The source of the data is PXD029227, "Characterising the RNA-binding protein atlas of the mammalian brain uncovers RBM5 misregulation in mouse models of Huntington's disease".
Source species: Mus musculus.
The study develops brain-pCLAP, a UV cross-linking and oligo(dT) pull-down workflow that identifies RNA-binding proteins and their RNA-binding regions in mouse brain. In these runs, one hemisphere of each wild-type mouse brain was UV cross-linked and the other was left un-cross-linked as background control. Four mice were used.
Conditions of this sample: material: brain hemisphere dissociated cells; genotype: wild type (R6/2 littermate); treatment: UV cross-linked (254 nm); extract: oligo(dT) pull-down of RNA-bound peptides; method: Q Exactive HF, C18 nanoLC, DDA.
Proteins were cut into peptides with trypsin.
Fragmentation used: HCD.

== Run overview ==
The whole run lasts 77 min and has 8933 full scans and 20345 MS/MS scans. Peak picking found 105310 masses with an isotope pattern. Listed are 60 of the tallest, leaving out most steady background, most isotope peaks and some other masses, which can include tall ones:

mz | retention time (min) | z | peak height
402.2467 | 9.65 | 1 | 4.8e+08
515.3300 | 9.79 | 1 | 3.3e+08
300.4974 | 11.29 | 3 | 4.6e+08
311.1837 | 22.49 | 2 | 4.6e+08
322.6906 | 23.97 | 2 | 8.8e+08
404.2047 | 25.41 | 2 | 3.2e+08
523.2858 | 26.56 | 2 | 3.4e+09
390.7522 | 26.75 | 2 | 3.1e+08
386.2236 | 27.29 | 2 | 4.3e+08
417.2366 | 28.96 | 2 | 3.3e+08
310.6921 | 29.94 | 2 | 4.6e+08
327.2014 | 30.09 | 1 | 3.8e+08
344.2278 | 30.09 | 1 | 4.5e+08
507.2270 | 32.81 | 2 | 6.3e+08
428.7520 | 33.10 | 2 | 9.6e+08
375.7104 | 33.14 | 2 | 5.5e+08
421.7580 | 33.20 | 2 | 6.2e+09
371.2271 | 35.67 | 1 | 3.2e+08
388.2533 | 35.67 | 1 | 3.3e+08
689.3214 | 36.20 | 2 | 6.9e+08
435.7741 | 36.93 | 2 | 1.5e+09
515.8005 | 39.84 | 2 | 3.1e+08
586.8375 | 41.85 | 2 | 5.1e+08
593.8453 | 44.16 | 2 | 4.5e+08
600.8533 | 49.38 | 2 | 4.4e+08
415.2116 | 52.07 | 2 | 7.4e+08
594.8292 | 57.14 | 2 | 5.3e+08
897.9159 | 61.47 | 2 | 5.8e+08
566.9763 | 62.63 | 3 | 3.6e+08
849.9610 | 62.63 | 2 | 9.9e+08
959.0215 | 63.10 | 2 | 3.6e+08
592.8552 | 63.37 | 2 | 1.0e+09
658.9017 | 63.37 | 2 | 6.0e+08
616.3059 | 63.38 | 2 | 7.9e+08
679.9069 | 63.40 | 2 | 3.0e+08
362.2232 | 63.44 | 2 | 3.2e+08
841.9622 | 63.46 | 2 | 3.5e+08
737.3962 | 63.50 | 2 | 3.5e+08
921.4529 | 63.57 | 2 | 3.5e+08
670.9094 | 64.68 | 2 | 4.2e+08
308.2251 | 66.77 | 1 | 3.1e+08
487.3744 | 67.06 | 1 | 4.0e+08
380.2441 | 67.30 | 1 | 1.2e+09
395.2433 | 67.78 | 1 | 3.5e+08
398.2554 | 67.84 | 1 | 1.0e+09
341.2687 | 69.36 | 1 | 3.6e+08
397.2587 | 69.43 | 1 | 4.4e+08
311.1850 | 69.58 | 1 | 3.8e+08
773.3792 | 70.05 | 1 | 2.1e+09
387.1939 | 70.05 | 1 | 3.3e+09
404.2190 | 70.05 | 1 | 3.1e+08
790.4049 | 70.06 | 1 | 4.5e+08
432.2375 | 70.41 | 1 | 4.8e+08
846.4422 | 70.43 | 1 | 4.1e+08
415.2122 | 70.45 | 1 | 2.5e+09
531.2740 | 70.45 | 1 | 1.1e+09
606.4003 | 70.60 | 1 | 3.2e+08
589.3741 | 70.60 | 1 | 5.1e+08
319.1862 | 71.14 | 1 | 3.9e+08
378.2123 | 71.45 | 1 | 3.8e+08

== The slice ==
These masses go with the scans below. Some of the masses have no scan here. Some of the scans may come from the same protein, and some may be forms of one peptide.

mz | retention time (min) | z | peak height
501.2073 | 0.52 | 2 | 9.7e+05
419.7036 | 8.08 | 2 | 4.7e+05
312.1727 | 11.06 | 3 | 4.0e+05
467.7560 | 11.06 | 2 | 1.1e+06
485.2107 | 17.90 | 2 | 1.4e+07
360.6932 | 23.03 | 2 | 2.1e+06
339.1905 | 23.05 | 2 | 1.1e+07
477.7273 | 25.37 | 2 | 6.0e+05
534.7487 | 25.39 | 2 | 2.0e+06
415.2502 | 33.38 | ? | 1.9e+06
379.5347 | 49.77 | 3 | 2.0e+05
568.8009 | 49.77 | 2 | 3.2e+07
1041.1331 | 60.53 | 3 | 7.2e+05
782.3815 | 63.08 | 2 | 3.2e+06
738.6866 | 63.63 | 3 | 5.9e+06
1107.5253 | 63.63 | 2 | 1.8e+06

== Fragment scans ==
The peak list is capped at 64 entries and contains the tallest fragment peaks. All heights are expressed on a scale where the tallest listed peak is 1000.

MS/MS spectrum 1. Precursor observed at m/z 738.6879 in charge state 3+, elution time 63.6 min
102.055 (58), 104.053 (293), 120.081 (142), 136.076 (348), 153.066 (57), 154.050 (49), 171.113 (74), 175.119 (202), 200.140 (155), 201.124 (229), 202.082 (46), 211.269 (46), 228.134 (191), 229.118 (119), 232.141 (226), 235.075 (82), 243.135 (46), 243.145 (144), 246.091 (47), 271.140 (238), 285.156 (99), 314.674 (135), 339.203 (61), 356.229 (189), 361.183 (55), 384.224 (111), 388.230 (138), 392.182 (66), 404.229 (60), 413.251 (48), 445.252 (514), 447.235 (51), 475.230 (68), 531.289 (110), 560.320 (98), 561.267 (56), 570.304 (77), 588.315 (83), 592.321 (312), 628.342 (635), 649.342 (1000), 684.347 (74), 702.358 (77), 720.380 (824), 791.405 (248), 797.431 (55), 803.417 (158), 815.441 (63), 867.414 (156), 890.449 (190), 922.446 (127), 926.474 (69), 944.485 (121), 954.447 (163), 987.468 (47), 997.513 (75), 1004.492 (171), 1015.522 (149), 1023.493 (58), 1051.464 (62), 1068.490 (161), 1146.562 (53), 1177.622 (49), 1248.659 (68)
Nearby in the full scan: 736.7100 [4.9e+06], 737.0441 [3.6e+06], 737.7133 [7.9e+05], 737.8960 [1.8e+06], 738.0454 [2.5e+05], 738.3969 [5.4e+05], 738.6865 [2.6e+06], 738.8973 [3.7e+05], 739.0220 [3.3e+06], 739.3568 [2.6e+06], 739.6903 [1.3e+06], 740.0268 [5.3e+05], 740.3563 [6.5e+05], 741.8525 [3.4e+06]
Fragment ions:
mz,ion
175.12,y(1) +R
232.14,y(2) +G
388.23,y(4) +GV
445.25,y(5) +G
592.32,y(6) +F
649.34,y(7) +G
720.38,y(8) +A
867.41,y(9) +M[+15.9949]
954.45,y(10) +S
1068.49,y(11) +N
171.11,b(2) +IG
228.13,b(3) +G
285.16,b(4) +G
384.22,b(5) +V
588.32,b(7) +GF
702.36,b(9) +GG
815.44,b(10) +L
944.49,b(11) +E
1015.52,b(12) +A
1146.56,b(13) +M
803.42,y(9)-CH4SO
890.45,y(10)-CH4SO
1004.49,y(11)-CH4SO
1051.46,y(11)-NH3
570.30,b(7)-H2O
684.35,b(9)-H2O
797.43,b(10)-H2O
926.47,b(11)-H2O
997.51,b(12)-H2O
200.14,a(3)
356.23,a(5)
560.32,a(7)
202.08,int. NS
235.08,int. SM[+15.9949]
243.14,int. LE
246.09,int. MN
271.14,int. GGGV
102.06,imm(E)
104.05,imm(M)
120.08,imm(F)
Peptide: IGGGVGFGGLEAMNSM[+15.9949]AGFGGVGR
Match probability: 0.99
Other contenders: n/a

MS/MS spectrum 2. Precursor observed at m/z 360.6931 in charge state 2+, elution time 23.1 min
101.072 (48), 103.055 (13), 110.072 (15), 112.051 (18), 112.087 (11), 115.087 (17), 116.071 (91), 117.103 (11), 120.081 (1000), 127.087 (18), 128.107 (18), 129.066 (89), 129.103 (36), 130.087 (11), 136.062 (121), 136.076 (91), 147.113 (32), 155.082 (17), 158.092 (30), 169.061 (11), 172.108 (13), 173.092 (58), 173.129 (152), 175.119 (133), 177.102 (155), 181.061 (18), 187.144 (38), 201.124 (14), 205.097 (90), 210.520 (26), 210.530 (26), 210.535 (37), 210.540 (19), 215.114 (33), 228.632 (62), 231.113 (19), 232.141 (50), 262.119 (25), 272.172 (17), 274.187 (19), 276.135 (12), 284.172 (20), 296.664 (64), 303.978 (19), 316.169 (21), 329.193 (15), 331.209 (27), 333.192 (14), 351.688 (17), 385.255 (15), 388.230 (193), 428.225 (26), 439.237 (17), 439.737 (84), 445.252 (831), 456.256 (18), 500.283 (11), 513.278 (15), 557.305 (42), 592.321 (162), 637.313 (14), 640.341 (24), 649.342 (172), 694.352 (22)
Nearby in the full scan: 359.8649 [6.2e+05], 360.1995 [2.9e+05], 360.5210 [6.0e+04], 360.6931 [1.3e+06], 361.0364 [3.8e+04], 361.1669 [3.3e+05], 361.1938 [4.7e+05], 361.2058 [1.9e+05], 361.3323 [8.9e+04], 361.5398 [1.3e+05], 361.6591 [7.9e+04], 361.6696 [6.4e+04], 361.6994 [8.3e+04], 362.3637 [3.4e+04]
Relative to scan 1, this peptide measures about 1493.67 Da lighter. Shared peaks include scan 1's y(1), y(2), y(4), y(5), y(6) and y(7).
Fragment ions:
mz,ion
175.12,y(1) +R
232.14,y(2) +G
331.21,y(3) +V
388.23,y(4) +G
445.25,y(5) +G
592.32,y(6) +F
296.66,y(6)^2
649.34,y(7) +G
129.07,b(2) +AG
276.14,b(3) +F
158.09,y(1)-NH3
215.11,y(2)-NH3
428.23,y(5)-NH3
101.07,a(2)
351.69,precursor-H2O^2
177.10,int. GF-CO
205.10,int. GF
262.12,int. GFG
112.09,imm(R-NH3)
120.08,imm(F)
Peptide: AGFGGVGR
Match probability: 0.99
Other contenders: n/a

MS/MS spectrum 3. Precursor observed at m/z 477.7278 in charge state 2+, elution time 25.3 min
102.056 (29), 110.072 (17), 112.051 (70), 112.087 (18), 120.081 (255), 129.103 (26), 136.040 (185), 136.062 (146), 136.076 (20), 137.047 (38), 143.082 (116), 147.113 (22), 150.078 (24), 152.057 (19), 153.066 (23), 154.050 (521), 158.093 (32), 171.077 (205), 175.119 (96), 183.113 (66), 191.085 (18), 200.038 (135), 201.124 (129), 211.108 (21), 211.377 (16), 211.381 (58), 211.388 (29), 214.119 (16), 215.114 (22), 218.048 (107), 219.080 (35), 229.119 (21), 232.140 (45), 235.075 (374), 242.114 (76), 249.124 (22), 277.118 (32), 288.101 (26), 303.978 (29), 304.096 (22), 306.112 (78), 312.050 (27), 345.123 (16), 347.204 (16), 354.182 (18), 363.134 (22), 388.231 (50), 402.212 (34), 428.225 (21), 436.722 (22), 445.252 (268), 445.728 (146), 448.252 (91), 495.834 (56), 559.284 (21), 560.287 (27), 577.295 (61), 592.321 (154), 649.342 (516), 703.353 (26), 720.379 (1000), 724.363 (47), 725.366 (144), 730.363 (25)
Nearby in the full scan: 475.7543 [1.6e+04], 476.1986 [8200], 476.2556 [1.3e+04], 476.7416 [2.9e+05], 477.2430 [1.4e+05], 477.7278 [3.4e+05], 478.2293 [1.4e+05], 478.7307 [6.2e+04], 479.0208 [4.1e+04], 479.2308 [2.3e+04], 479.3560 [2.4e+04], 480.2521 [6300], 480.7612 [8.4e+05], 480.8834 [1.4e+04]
Relative to scan 1, this peptide measures about 1259.60 Da lighter. The peaks in common include scan 1's y(1), y(2), y(4), y(5), y(6), y(7) and y(8).
Fragment ions:
mz,ion
175.12,y(1) +R
232.14,y(2) +G
388.23,y(4) +GV
445.25,y(5) +G
592.32,y(6) +F
649.34,y(7) +G
720.38,y(8) +A
235.08,b(2) +SM[+15.9949]
306.11,b(3) +A
363.13,b(4) +G
158.09,y(1)-NH3
215.11,y(2)-NH3
428.23,y(5)-NH3
703.35,y(8)-NH3
171.08,b(2)-CH4SO
242.11,b(3)-CH4SO
288.10,b(3)-H2O
345.12,b(4)-H2O
445.73,precursor-CH4SO^2
191.09,int. M[+15.9949]A-CO
214.12,int. GGV
219.08,int. M[+15.9949]A
112.09,imm(R-NH3)
120.08,imm(F)
Peptide: SM[+15.9949]AGFGGVGR
Match probability: 0.99
Other contenders: n/a

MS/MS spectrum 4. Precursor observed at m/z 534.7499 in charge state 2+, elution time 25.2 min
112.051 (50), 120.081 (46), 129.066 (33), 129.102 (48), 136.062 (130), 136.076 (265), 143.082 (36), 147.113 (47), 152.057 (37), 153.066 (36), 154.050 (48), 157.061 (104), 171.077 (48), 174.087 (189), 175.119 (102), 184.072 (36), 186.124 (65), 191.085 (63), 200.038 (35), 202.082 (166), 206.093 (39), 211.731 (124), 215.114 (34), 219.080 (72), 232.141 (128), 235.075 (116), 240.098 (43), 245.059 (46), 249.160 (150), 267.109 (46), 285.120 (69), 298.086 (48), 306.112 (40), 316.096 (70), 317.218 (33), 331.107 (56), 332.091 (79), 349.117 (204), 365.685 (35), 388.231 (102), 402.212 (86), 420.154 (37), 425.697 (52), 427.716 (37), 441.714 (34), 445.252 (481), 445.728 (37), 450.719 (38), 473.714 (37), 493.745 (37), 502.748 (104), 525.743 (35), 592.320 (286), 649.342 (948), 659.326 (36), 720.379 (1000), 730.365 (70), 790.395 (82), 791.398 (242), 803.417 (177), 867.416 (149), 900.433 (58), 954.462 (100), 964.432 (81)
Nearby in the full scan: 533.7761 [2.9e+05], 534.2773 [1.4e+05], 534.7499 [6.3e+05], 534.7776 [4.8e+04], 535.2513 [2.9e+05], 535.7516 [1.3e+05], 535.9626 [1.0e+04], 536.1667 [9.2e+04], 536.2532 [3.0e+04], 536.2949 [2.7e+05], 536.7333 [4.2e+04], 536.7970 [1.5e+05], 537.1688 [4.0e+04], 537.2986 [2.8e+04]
Relative to scan 3, the neutral mass is about 114.04 Da heavier. The two peak together, so the shorter may have broken off the longer in the ion source. Recurring here: that scan's y(1), y(2), y(4), y(5), y(6), y(7) and y(8). Shifted by that mass: that scan's b(2) to 349.12 (b(3) here), b(3) to 420.15 (b(4) here).
Fragment ions:
mz,ion
175.12,y(1) +R
232.14,y(2) +G
388.23,y(4) +GV
445.25,y(5) +G
592.32,y(6) +F
649.34,y(7) +G
720.38,y(8) +A
867.42,y(9) +M[+15.9949]
202.08,b(2) +NS
349.12,b(3) +M[+15.9949]
420.15,b(4) +A
215.11,y(2)-NH3
803.42,y(9)-CH4SO
425.70,y(9)-NH3^2
184.07,b(2)-H2O
285.12,b(3)-CH4SO
331.11,b(3)-H2O
332.09,b(3)-NH3
174.09,a(2)
502.75,precursor-CH4SO^2
525.74,precursor-H2O^2
129.07,int. AG
191.09,int. M[+15.9949]A-CO
219.08,int. M[+15.9949]A
235.08,int. SM[+15.9949]
306.11,int. SM[+15.9949]A
120.08,imm(F)
Peptide: NSM[+15.9949]AGFGGVGR
Match probability: 0.99
Other contenders: n/a

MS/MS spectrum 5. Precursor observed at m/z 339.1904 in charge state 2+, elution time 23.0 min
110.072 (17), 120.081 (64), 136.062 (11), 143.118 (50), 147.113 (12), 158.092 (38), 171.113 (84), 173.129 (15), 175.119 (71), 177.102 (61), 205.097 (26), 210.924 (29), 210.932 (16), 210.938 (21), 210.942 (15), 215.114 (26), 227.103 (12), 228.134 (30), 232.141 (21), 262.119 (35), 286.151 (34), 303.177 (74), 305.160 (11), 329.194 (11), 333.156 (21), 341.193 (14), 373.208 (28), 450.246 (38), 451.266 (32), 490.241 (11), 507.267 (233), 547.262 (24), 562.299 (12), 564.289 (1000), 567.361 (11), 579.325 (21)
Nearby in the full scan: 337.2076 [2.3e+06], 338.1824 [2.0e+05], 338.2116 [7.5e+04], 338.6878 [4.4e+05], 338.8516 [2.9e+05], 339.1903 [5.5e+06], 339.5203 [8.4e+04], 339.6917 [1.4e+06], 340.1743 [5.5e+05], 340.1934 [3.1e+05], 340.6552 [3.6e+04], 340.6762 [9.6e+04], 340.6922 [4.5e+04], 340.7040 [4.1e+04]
Fragment ions:
mz,ion
175.12,y(1) +R
232.14,y(2) +G
303.18,y(3) +A
450.25,y(4) +F
507.27,y(5) +G
564.29,y(6) +G
171.11,b(2) +IG
228.13,b(3) +G
158.09,y(1)-NH3
215.11,y(2)-NH3
286.15,y(3)-NH3
490.24,y(5)-NH3
547.26,y(6)-NH3
143.12,a(2)
177.10,int. GF-CO
205.10,int. GF
262.12,int. GGF
333.16,int. GGFA
120.08,imm(F)
Peptide: IGGFAGR
Match probability: 0.99
Other contenders: n/a

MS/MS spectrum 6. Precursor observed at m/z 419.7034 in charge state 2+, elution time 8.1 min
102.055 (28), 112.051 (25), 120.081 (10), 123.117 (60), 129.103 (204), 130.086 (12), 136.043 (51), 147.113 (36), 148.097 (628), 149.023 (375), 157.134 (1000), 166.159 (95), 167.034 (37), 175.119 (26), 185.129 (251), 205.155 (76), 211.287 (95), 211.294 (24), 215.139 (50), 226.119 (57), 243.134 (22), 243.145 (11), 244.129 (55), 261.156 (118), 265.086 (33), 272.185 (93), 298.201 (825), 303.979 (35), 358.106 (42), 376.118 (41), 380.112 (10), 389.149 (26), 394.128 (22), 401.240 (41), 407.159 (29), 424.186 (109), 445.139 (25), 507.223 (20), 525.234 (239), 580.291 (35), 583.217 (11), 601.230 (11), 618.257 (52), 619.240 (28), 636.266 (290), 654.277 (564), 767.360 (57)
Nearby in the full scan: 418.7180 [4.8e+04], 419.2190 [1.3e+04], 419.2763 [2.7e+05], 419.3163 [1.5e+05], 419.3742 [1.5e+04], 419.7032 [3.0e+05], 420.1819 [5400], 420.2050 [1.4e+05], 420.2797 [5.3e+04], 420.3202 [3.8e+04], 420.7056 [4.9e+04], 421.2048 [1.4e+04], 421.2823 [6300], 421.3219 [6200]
Fragment ions:
mz,ion
147.11,y(1) +K
261.16,y(2) +N
424.19,y(3) +M[+31.9898]
525.23,y(4) +T
654.28,y(5) +E
767.36,y(6) +L
185.13,b(2) +AL
129.10,y(1)-H2O
130.09,y(1)-NH3
243.15,y(2)-H2O
244.13,y(2)-NH3
407.16,y(3)-NH3
507.22,y(4)-H2O
636.27,y(5)-H2O
157.13,a(2)
215.14,int. LE-CO
243.13,int. LE
265.09,int. TM[+31.9898]
376.12,int. ETM[+31.9898]-H2O
394.13,int. ETM[+31.9898]
102.06,imm(E)
Peptide: ALETM[+31.9898]NK
Match probability: 0.90
Other contenders: n/a

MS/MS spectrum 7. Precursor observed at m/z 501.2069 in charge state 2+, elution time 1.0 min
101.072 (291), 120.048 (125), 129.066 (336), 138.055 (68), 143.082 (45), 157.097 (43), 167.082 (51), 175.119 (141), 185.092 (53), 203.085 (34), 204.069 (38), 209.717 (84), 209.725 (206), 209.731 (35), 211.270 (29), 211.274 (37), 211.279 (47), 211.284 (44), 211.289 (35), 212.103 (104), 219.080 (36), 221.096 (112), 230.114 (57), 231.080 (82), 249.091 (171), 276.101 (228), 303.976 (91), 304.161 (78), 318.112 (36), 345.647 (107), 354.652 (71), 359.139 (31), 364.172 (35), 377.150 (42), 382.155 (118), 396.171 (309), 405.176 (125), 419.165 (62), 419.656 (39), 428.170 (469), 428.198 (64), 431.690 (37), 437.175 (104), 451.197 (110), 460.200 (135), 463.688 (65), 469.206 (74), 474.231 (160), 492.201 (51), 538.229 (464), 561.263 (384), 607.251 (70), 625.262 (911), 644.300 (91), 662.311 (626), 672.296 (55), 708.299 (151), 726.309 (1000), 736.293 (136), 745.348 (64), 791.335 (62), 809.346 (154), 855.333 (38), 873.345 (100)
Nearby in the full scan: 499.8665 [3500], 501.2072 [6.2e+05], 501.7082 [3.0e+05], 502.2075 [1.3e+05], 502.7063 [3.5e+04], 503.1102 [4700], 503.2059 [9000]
Fragment ions:
mz,ion
175.12,y(1) +R
304.16,y(2) +E
451.20,y(3) +M[+15.9949]
538.23,y(4) +S
625.26,y(5) +S
726.31,y(6) +T
873.35,y(7) +M[+15.9949]
437.18,y(7)^2
129.07,b(2) +GA
276.10,b(3) +M[+15.9949]
377.15,b(4) +T
474.23,y(4)-CH4SO
561.26,y(5)-CH4SO
607.25,y(5)-H2O
662.31,y(6)-CH4SO
708.30,y(6)-H2O
354.65,y(6)-H2O^2
809.35,y(7)-CH4SO
855.33,y(7)-H2O
405.18,y(7)-CH4SO^2
428.17,y(7)-H2O^2
463.69,y(8)-H2O^2
212.10,b(3)-CH4SO
359.14,b(4)-H2O
101.07,a(2)
469.21,precursor-CH4SO^2
492.20,precursor-H2O^2
219.08,int. AM[+15.9949]
221.10,int. M[+15.9949]T-CO
231.08,int. M[+15.9949]T-H2O
249.09,int. M[+15.9949]T
Peptide: GAM[+15.9949]TSSM[+15.9949]ER
Match probability: 0.99
Other contenders: n/a

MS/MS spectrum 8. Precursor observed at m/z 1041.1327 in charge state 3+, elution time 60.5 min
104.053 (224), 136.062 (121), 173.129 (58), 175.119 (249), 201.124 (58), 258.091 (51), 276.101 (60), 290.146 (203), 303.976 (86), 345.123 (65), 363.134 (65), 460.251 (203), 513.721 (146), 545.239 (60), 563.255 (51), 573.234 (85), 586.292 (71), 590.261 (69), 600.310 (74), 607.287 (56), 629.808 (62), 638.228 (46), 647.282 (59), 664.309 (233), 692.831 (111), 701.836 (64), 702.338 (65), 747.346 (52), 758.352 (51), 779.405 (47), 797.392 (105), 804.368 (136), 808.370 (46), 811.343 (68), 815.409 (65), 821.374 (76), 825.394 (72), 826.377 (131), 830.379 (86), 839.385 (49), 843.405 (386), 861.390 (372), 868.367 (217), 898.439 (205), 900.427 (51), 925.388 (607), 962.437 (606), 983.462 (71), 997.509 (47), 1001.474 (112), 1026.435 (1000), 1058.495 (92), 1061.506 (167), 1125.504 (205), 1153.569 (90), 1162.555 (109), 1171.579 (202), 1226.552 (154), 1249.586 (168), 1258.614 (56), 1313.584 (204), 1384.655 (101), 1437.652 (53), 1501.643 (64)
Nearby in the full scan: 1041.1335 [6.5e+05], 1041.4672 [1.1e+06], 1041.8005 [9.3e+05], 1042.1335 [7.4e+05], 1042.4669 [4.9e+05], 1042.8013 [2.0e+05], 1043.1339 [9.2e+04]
Fragment ions:
mz,ion
175.12,y(1) +R
290.15,y(2) +D
460.25,y(4) +GL
811.34,y(7) +MGM[+31.9898]
868.37,y(8) +G
925.39,y(9) +G
1026.44,y(10) +T
513.72,y(10)^2
1125.50,y(11) +V
563.26,y(11)^2
1226.55,y(12) +T
1313.58,y(13) +S
1501.64,y(15) +GM
590.26,b(6)
647.28,b(7) +G
843.41,b(9) +PV
900.43,b(10) +G
1001.47,b(11) +T
1058.50,b(12) +G
1171.58,b(13) +I
1258.61,b(14) +S
573.23,b(6)-NH3
779.41,b(9)-CH4SO
825.39,b(9)-H2O
826.38,b(9)-NH3
983.46,b(11)-H2O
1153.57,b(13)-H2O
1384.66,b(16)-H2O
815.41,a(9)
173.13,int. IS-CO
201.12,int. IS
258.09,int. GSM-H2O
276.10,int. GSM
363.13,int. SGSM
104.05,imm(M)
Peptide: IGASNM[+15.9949]GPVGTGISGSMSGMSTVTGGMGM[+31.9898]GLDR
Match probability: 0.45
Other contenders: IGASNM[+15.9949]GPVGTGISGSMSGMSTVTGGM[+31.9898]GMGLDR [0.40]

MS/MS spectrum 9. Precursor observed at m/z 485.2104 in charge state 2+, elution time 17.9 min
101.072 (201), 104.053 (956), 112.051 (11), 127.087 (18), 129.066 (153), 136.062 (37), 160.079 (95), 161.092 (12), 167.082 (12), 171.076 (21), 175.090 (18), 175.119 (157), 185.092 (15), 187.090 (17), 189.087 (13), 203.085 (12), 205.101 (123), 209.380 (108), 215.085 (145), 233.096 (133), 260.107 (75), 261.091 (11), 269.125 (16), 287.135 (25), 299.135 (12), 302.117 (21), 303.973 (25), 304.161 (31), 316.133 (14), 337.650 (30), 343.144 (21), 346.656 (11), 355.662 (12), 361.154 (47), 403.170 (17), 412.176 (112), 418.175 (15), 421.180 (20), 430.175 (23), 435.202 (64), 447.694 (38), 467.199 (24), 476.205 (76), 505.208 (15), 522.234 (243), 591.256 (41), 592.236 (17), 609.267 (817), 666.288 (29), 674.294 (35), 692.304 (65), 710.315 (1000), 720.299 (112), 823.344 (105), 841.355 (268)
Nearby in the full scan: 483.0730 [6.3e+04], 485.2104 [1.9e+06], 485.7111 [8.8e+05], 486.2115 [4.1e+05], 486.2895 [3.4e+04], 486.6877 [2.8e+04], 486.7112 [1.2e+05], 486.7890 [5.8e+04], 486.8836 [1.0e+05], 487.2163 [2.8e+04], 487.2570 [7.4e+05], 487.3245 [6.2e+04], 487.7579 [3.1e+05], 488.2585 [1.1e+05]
Compared with scan 7, the neutral mass is about 31.99 Da lighter. The peaks in common include that scan's b(2), y(1) and y(2). Moved by the same mass, divided by the ion's charge: scan 7's y(7) to 841.36, y(7)^2 to 421.18.
Fragment ions:
mz,ion
175.12,y(1) +R
304.16,y(2) +E
435.20,y(3) +M
522.23,y(4) +S
609.27,y(5) +S
710.32,y(6) +T
355.66,y(6)^2
841.36,y(7) +M
421.18,y(7)^2
129.07,b(2) +GA
260.11,b(3) +M
361.15,b(4) +T
287.14,y(2)-NH3
418.18,y(3)-NH3
505.21,y(4)-NH3
591.26,y(5)-H2O
592.24,y(5)-NH3
692.30,y(6)-H2O
346.66,y(6)-H2O^2
823.34,y(7)-H2O
412.18,y(7)-H2O^2
447.69,y(8)-H2O^2
343.14,b(4)-H2O
430.18,b(5)-H2O
101.07,a(2)
476.21,precursor-H2O^2
161.09,int. TS-CO
171.08,int. TS-H2O
175.09,int. AM-CO
189.09,int. TS
203.09,int. AM
205.10,int. MT-CO
215.09,int. MT-H2O
233.10,int. MT
261.09,int. ME
104.05,imm(M)
Peptide: GAMTSSMER
Match probability: 0.99
Other contenders: n/a

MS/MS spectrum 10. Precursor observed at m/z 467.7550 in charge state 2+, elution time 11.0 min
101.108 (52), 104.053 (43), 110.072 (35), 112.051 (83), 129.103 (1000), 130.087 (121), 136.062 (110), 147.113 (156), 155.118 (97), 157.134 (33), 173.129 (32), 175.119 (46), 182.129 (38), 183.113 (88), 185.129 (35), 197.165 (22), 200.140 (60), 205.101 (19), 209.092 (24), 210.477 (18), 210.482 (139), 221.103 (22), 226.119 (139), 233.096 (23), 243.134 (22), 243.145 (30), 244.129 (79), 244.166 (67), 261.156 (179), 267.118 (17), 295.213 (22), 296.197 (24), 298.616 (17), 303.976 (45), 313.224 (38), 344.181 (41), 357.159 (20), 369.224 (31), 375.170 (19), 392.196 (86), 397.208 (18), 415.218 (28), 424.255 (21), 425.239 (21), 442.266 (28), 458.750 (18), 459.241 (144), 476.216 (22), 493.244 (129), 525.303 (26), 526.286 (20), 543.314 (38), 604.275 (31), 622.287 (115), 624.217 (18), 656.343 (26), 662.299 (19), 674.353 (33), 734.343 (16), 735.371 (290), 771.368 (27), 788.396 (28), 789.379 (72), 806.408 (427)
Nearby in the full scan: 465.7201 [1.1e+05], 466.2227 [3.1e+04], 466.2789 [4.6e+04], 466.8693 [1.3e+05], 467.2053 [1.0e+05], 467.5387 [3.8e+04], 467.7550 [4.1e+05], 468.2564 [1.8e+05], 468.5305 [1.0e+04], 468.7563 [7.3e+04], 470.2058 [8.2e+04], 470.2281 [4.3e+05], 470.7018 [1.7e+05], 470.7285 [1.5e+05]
Fragment ions:
mz,ion
147.11,y(1) +K
261.16,y(2) +N
392.20,y(3) +M
493.24,y(4) +T
622.29,y(5) +E
735.37,y(6) +L
806.41,y(7) +A
200.14,b(2) +KA
313.22,b(3) +L
442.27,b(4) +E
543.31,b(5) +T
674.35,b(6) +M
788.40,b(7) +N
129.10,y(1)-H2O
130.09,y(1)-NH3
243.15,y(2)-H2O
244.13,y(2)-NH3
375.17,y(3)-NH3
476.22,y(4)-NH3
604.28,y(5)-H2O
789.38,y(7)-NH3
182.13,b(2)-H2O
183.11,b(2)-NH3
295.21,b(3)-H2O
296.20,b(3)-NH3
424.26,b(4)-H2O
425.24,b(4)-NH3
525.30,b(5)-H2O
526.29,b(5)-NH3
656.34,b(6)-H2O
771.37,b(7)-NH3
101.11,a(1)
458.75,precursor-H2O^2
459.24,precursor-NH3^2
157.13,int. AL-CO
185.13,int. AL
205.10,int. TM-CO
233.10,int. TM
243.13,int. LE
344.18,int. LET
415.22,int. ALET
104.05,imm(M)
Peptide: KALETMNK
Match probability: 0.99
Other contenders: n/a

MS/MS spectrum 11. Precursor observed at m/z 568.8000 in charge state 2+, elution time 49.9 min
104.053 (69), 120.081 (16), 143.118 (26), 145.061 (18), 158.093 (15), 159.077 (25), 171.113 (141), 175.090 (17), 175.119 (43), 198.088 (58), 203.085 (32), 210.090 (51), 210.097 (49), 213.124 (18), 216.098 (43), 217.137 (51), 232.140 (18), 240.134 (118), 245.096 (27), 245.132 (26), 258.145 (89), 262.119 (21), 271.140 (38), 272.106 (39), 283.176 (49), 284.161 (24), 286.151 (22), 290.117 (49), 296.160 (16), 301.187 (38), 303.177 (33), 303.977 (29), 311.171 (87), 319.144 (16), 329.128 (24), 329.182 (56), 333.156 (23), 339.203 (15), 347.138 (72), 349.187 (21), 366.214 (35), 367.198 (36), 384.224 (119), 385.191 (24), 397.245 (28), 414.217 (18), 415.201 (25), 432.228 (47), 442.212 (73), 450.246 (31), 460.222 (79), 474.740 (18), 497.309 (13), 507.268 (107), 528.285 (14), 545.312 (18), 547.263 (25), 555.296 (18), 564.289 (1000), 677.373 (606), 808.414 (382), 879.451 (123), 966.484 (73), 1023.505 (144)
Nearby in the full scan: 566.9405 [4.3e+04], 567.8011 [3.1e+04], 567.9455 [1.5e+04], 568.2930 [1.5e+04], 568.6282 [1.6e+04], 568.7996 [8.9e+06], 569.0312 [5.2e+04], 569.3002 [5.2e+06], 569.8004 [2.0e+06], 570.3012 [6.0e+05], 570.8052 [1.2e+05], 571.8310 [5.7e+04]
Relative to scan 5, the neutral mass is about 459.22 Da heavier. Recurring here: scan 5's b(2), y(1), y(2), y(3), y(4), y(5) and y(6).
Fragment ions:
mz,ion
175.12,y(1) +R
232.14,y(2) +G
303.18,y(3) +A
450.25,y(4) +F
507.27,y(5) +G
564.29,y(6) +G
677.37,y(7) +I
808.41,y(8) +M
879.45,y(9) +A
966.48,y(10) +S
1023.51,y(11) +G
171.11,b(2) +LG
258.15,b(3) +S
329.18,b(4) +A
460.22,b(5) +M
158.09,y(1)-NH3
286.15,y(3)-NH3
547.26,y(6)-NH3
474.74,y(10)-H2O^2
240.13,b(3)-H2O
311.17,b(4)-H2O
442.21,b(5)-H2O
555.30,b(6)-H2O
143.12,a(2)
301.19,a(4)
432.23,a(5)
145.06,int. GS
159.08,int. SA
175.09,int. AM-CO
198.09,int. GSA-H2O
203.09,int. AM
216.10,int. GSA
217.14,int. MI-CO
245.13,int. MI
262.12,int. GGF
272.11,int. SAM-H2O
290.12,int. SAM
333.16,int. GGFA
347.14,int. GSAM
104.05,imm(M)
120.08,imm(F)
Peptide: LGSAMIGGFAGR
Match probability: 0.99
Other contenders: n/a

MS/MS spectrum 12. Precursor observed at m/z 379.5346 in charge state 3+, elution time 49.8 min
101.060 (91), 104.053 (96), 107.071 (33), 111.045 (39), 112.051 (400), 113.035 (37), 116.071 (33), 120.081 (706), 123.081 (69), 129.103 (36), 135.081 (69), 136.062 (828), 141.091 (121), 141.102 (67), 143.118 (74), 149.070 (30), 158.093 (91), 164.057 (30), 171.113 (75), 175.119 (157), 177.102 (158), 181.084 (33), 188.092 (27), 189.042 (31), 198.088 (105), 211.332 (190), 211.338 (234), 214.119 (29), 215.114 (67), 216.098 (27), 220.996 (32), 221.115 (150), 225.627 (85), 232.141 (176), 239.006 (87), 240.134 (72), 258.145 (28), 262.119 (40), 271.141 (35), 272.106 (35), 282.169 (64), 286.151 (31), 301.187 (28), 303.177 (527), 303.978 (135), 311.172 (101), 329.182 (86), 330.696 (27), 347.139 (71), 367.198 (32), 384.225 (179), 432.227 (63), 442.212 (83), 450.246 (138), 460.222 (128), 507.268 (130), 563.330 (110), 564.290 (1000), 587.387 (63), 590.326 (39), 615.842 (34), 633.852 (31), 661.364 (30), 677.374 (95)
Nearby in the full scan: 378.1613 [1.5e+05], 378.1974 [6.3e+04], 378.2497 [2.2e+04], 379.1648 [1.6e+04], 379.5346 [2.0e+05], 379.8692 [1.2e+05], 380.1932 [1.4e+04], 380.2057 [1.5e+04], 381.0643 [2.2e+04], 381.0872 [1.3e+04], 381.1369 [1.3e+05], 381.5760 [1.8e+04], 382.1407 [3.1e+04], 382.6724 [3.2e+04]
Same neutral mass as scan 11, in a different charge state and at about the same time. Shared peaks include scan 11's b(5), y(1), y(2), y(3), y(4), y(5), y(6) and y(7).
Fragment ions:
mz,ion
175.12,y(1) +R
232.14,y(2) +G
303.18,y(3) +A
450.25,y(4) +F
225.63,y(4)^2
507.27,y(5) +G
564.29,y(6) +G
677.37,y(7) +I
171.11,b(2) +LG
258.15,b(3) +S
329.18,b(4) +A
460.22,b(5) +M
158.09,y(1)-NH3
215.11,y(2)-NH3
286.15,y(3)-NH3
240.13,b(3)-H2O
311.17,b(4)-H2O
442.21,b(5)-H2O
143.12,a(2)
301.19,a(4)
432.23,a(5)
198.09,int. GSA-H2O
216.10,int. GSA
262.12,int. GGF
347.14,int. GSAM
104.05,imm(M)
120.08,imm(F)
Peptide: LGSAMIGGFAGR
Match probability: 0.99
Other contenders: n/a

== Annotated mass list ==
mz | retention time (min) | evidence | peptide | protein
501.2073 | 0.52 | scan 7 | GAM[+15.9949]TSSM[+15.9949]ER | Myef2
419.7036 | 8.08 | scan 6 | ALETM[+31.9898]NK | Myef2
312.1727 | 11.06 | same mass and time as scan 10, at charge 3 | KALETMNK | Myef2
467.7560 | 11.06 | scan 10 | KALETMNK | Myef2
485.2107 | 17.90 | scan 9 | GAMTSSMER | Myef2
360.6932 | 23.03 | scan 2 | AGFGGVGR | Myef2
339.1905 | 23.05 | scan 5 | IGGFAGR | Myef2
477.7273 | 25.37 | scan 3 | SM[+15.9949]AGFGGVGR | Myef2
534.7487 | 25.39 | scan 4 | NSM[+15.9949]AGFGGVGR | Myef2
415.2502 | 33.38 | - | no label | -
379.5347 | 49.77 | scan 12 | LGSAMIGGFAGR | Myef2
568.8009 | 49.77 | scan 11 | LGSAMIGGFAGR | Myef2
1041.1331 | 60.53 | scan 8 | IGASNM[+15.9949]GPVGTGISGSMSGMSTVTGGMGM[+31.9898]GLDR (site uncertain) | Myef2
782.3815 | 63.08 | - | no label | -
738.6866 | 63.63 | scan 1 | IGGGVGFGGLEAMNSM[+15.9949]AGFGGVGR | Myef2
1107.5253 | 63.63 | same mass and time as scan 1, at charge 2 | IGGGVGFGGLEAMNSM[+15.9949]AGFGGVGR | Myef2

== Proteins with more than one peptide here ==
- Scans 1, 2, 3, 4, 5, 6, 7, 8, 9, 10, 11 and 12: 10 peptides of Myelin expression factor 2 (Myef2, Q8C854). These scans cover residues 147-154, 368-391, 398-406 and 426-470 of its 591 residues.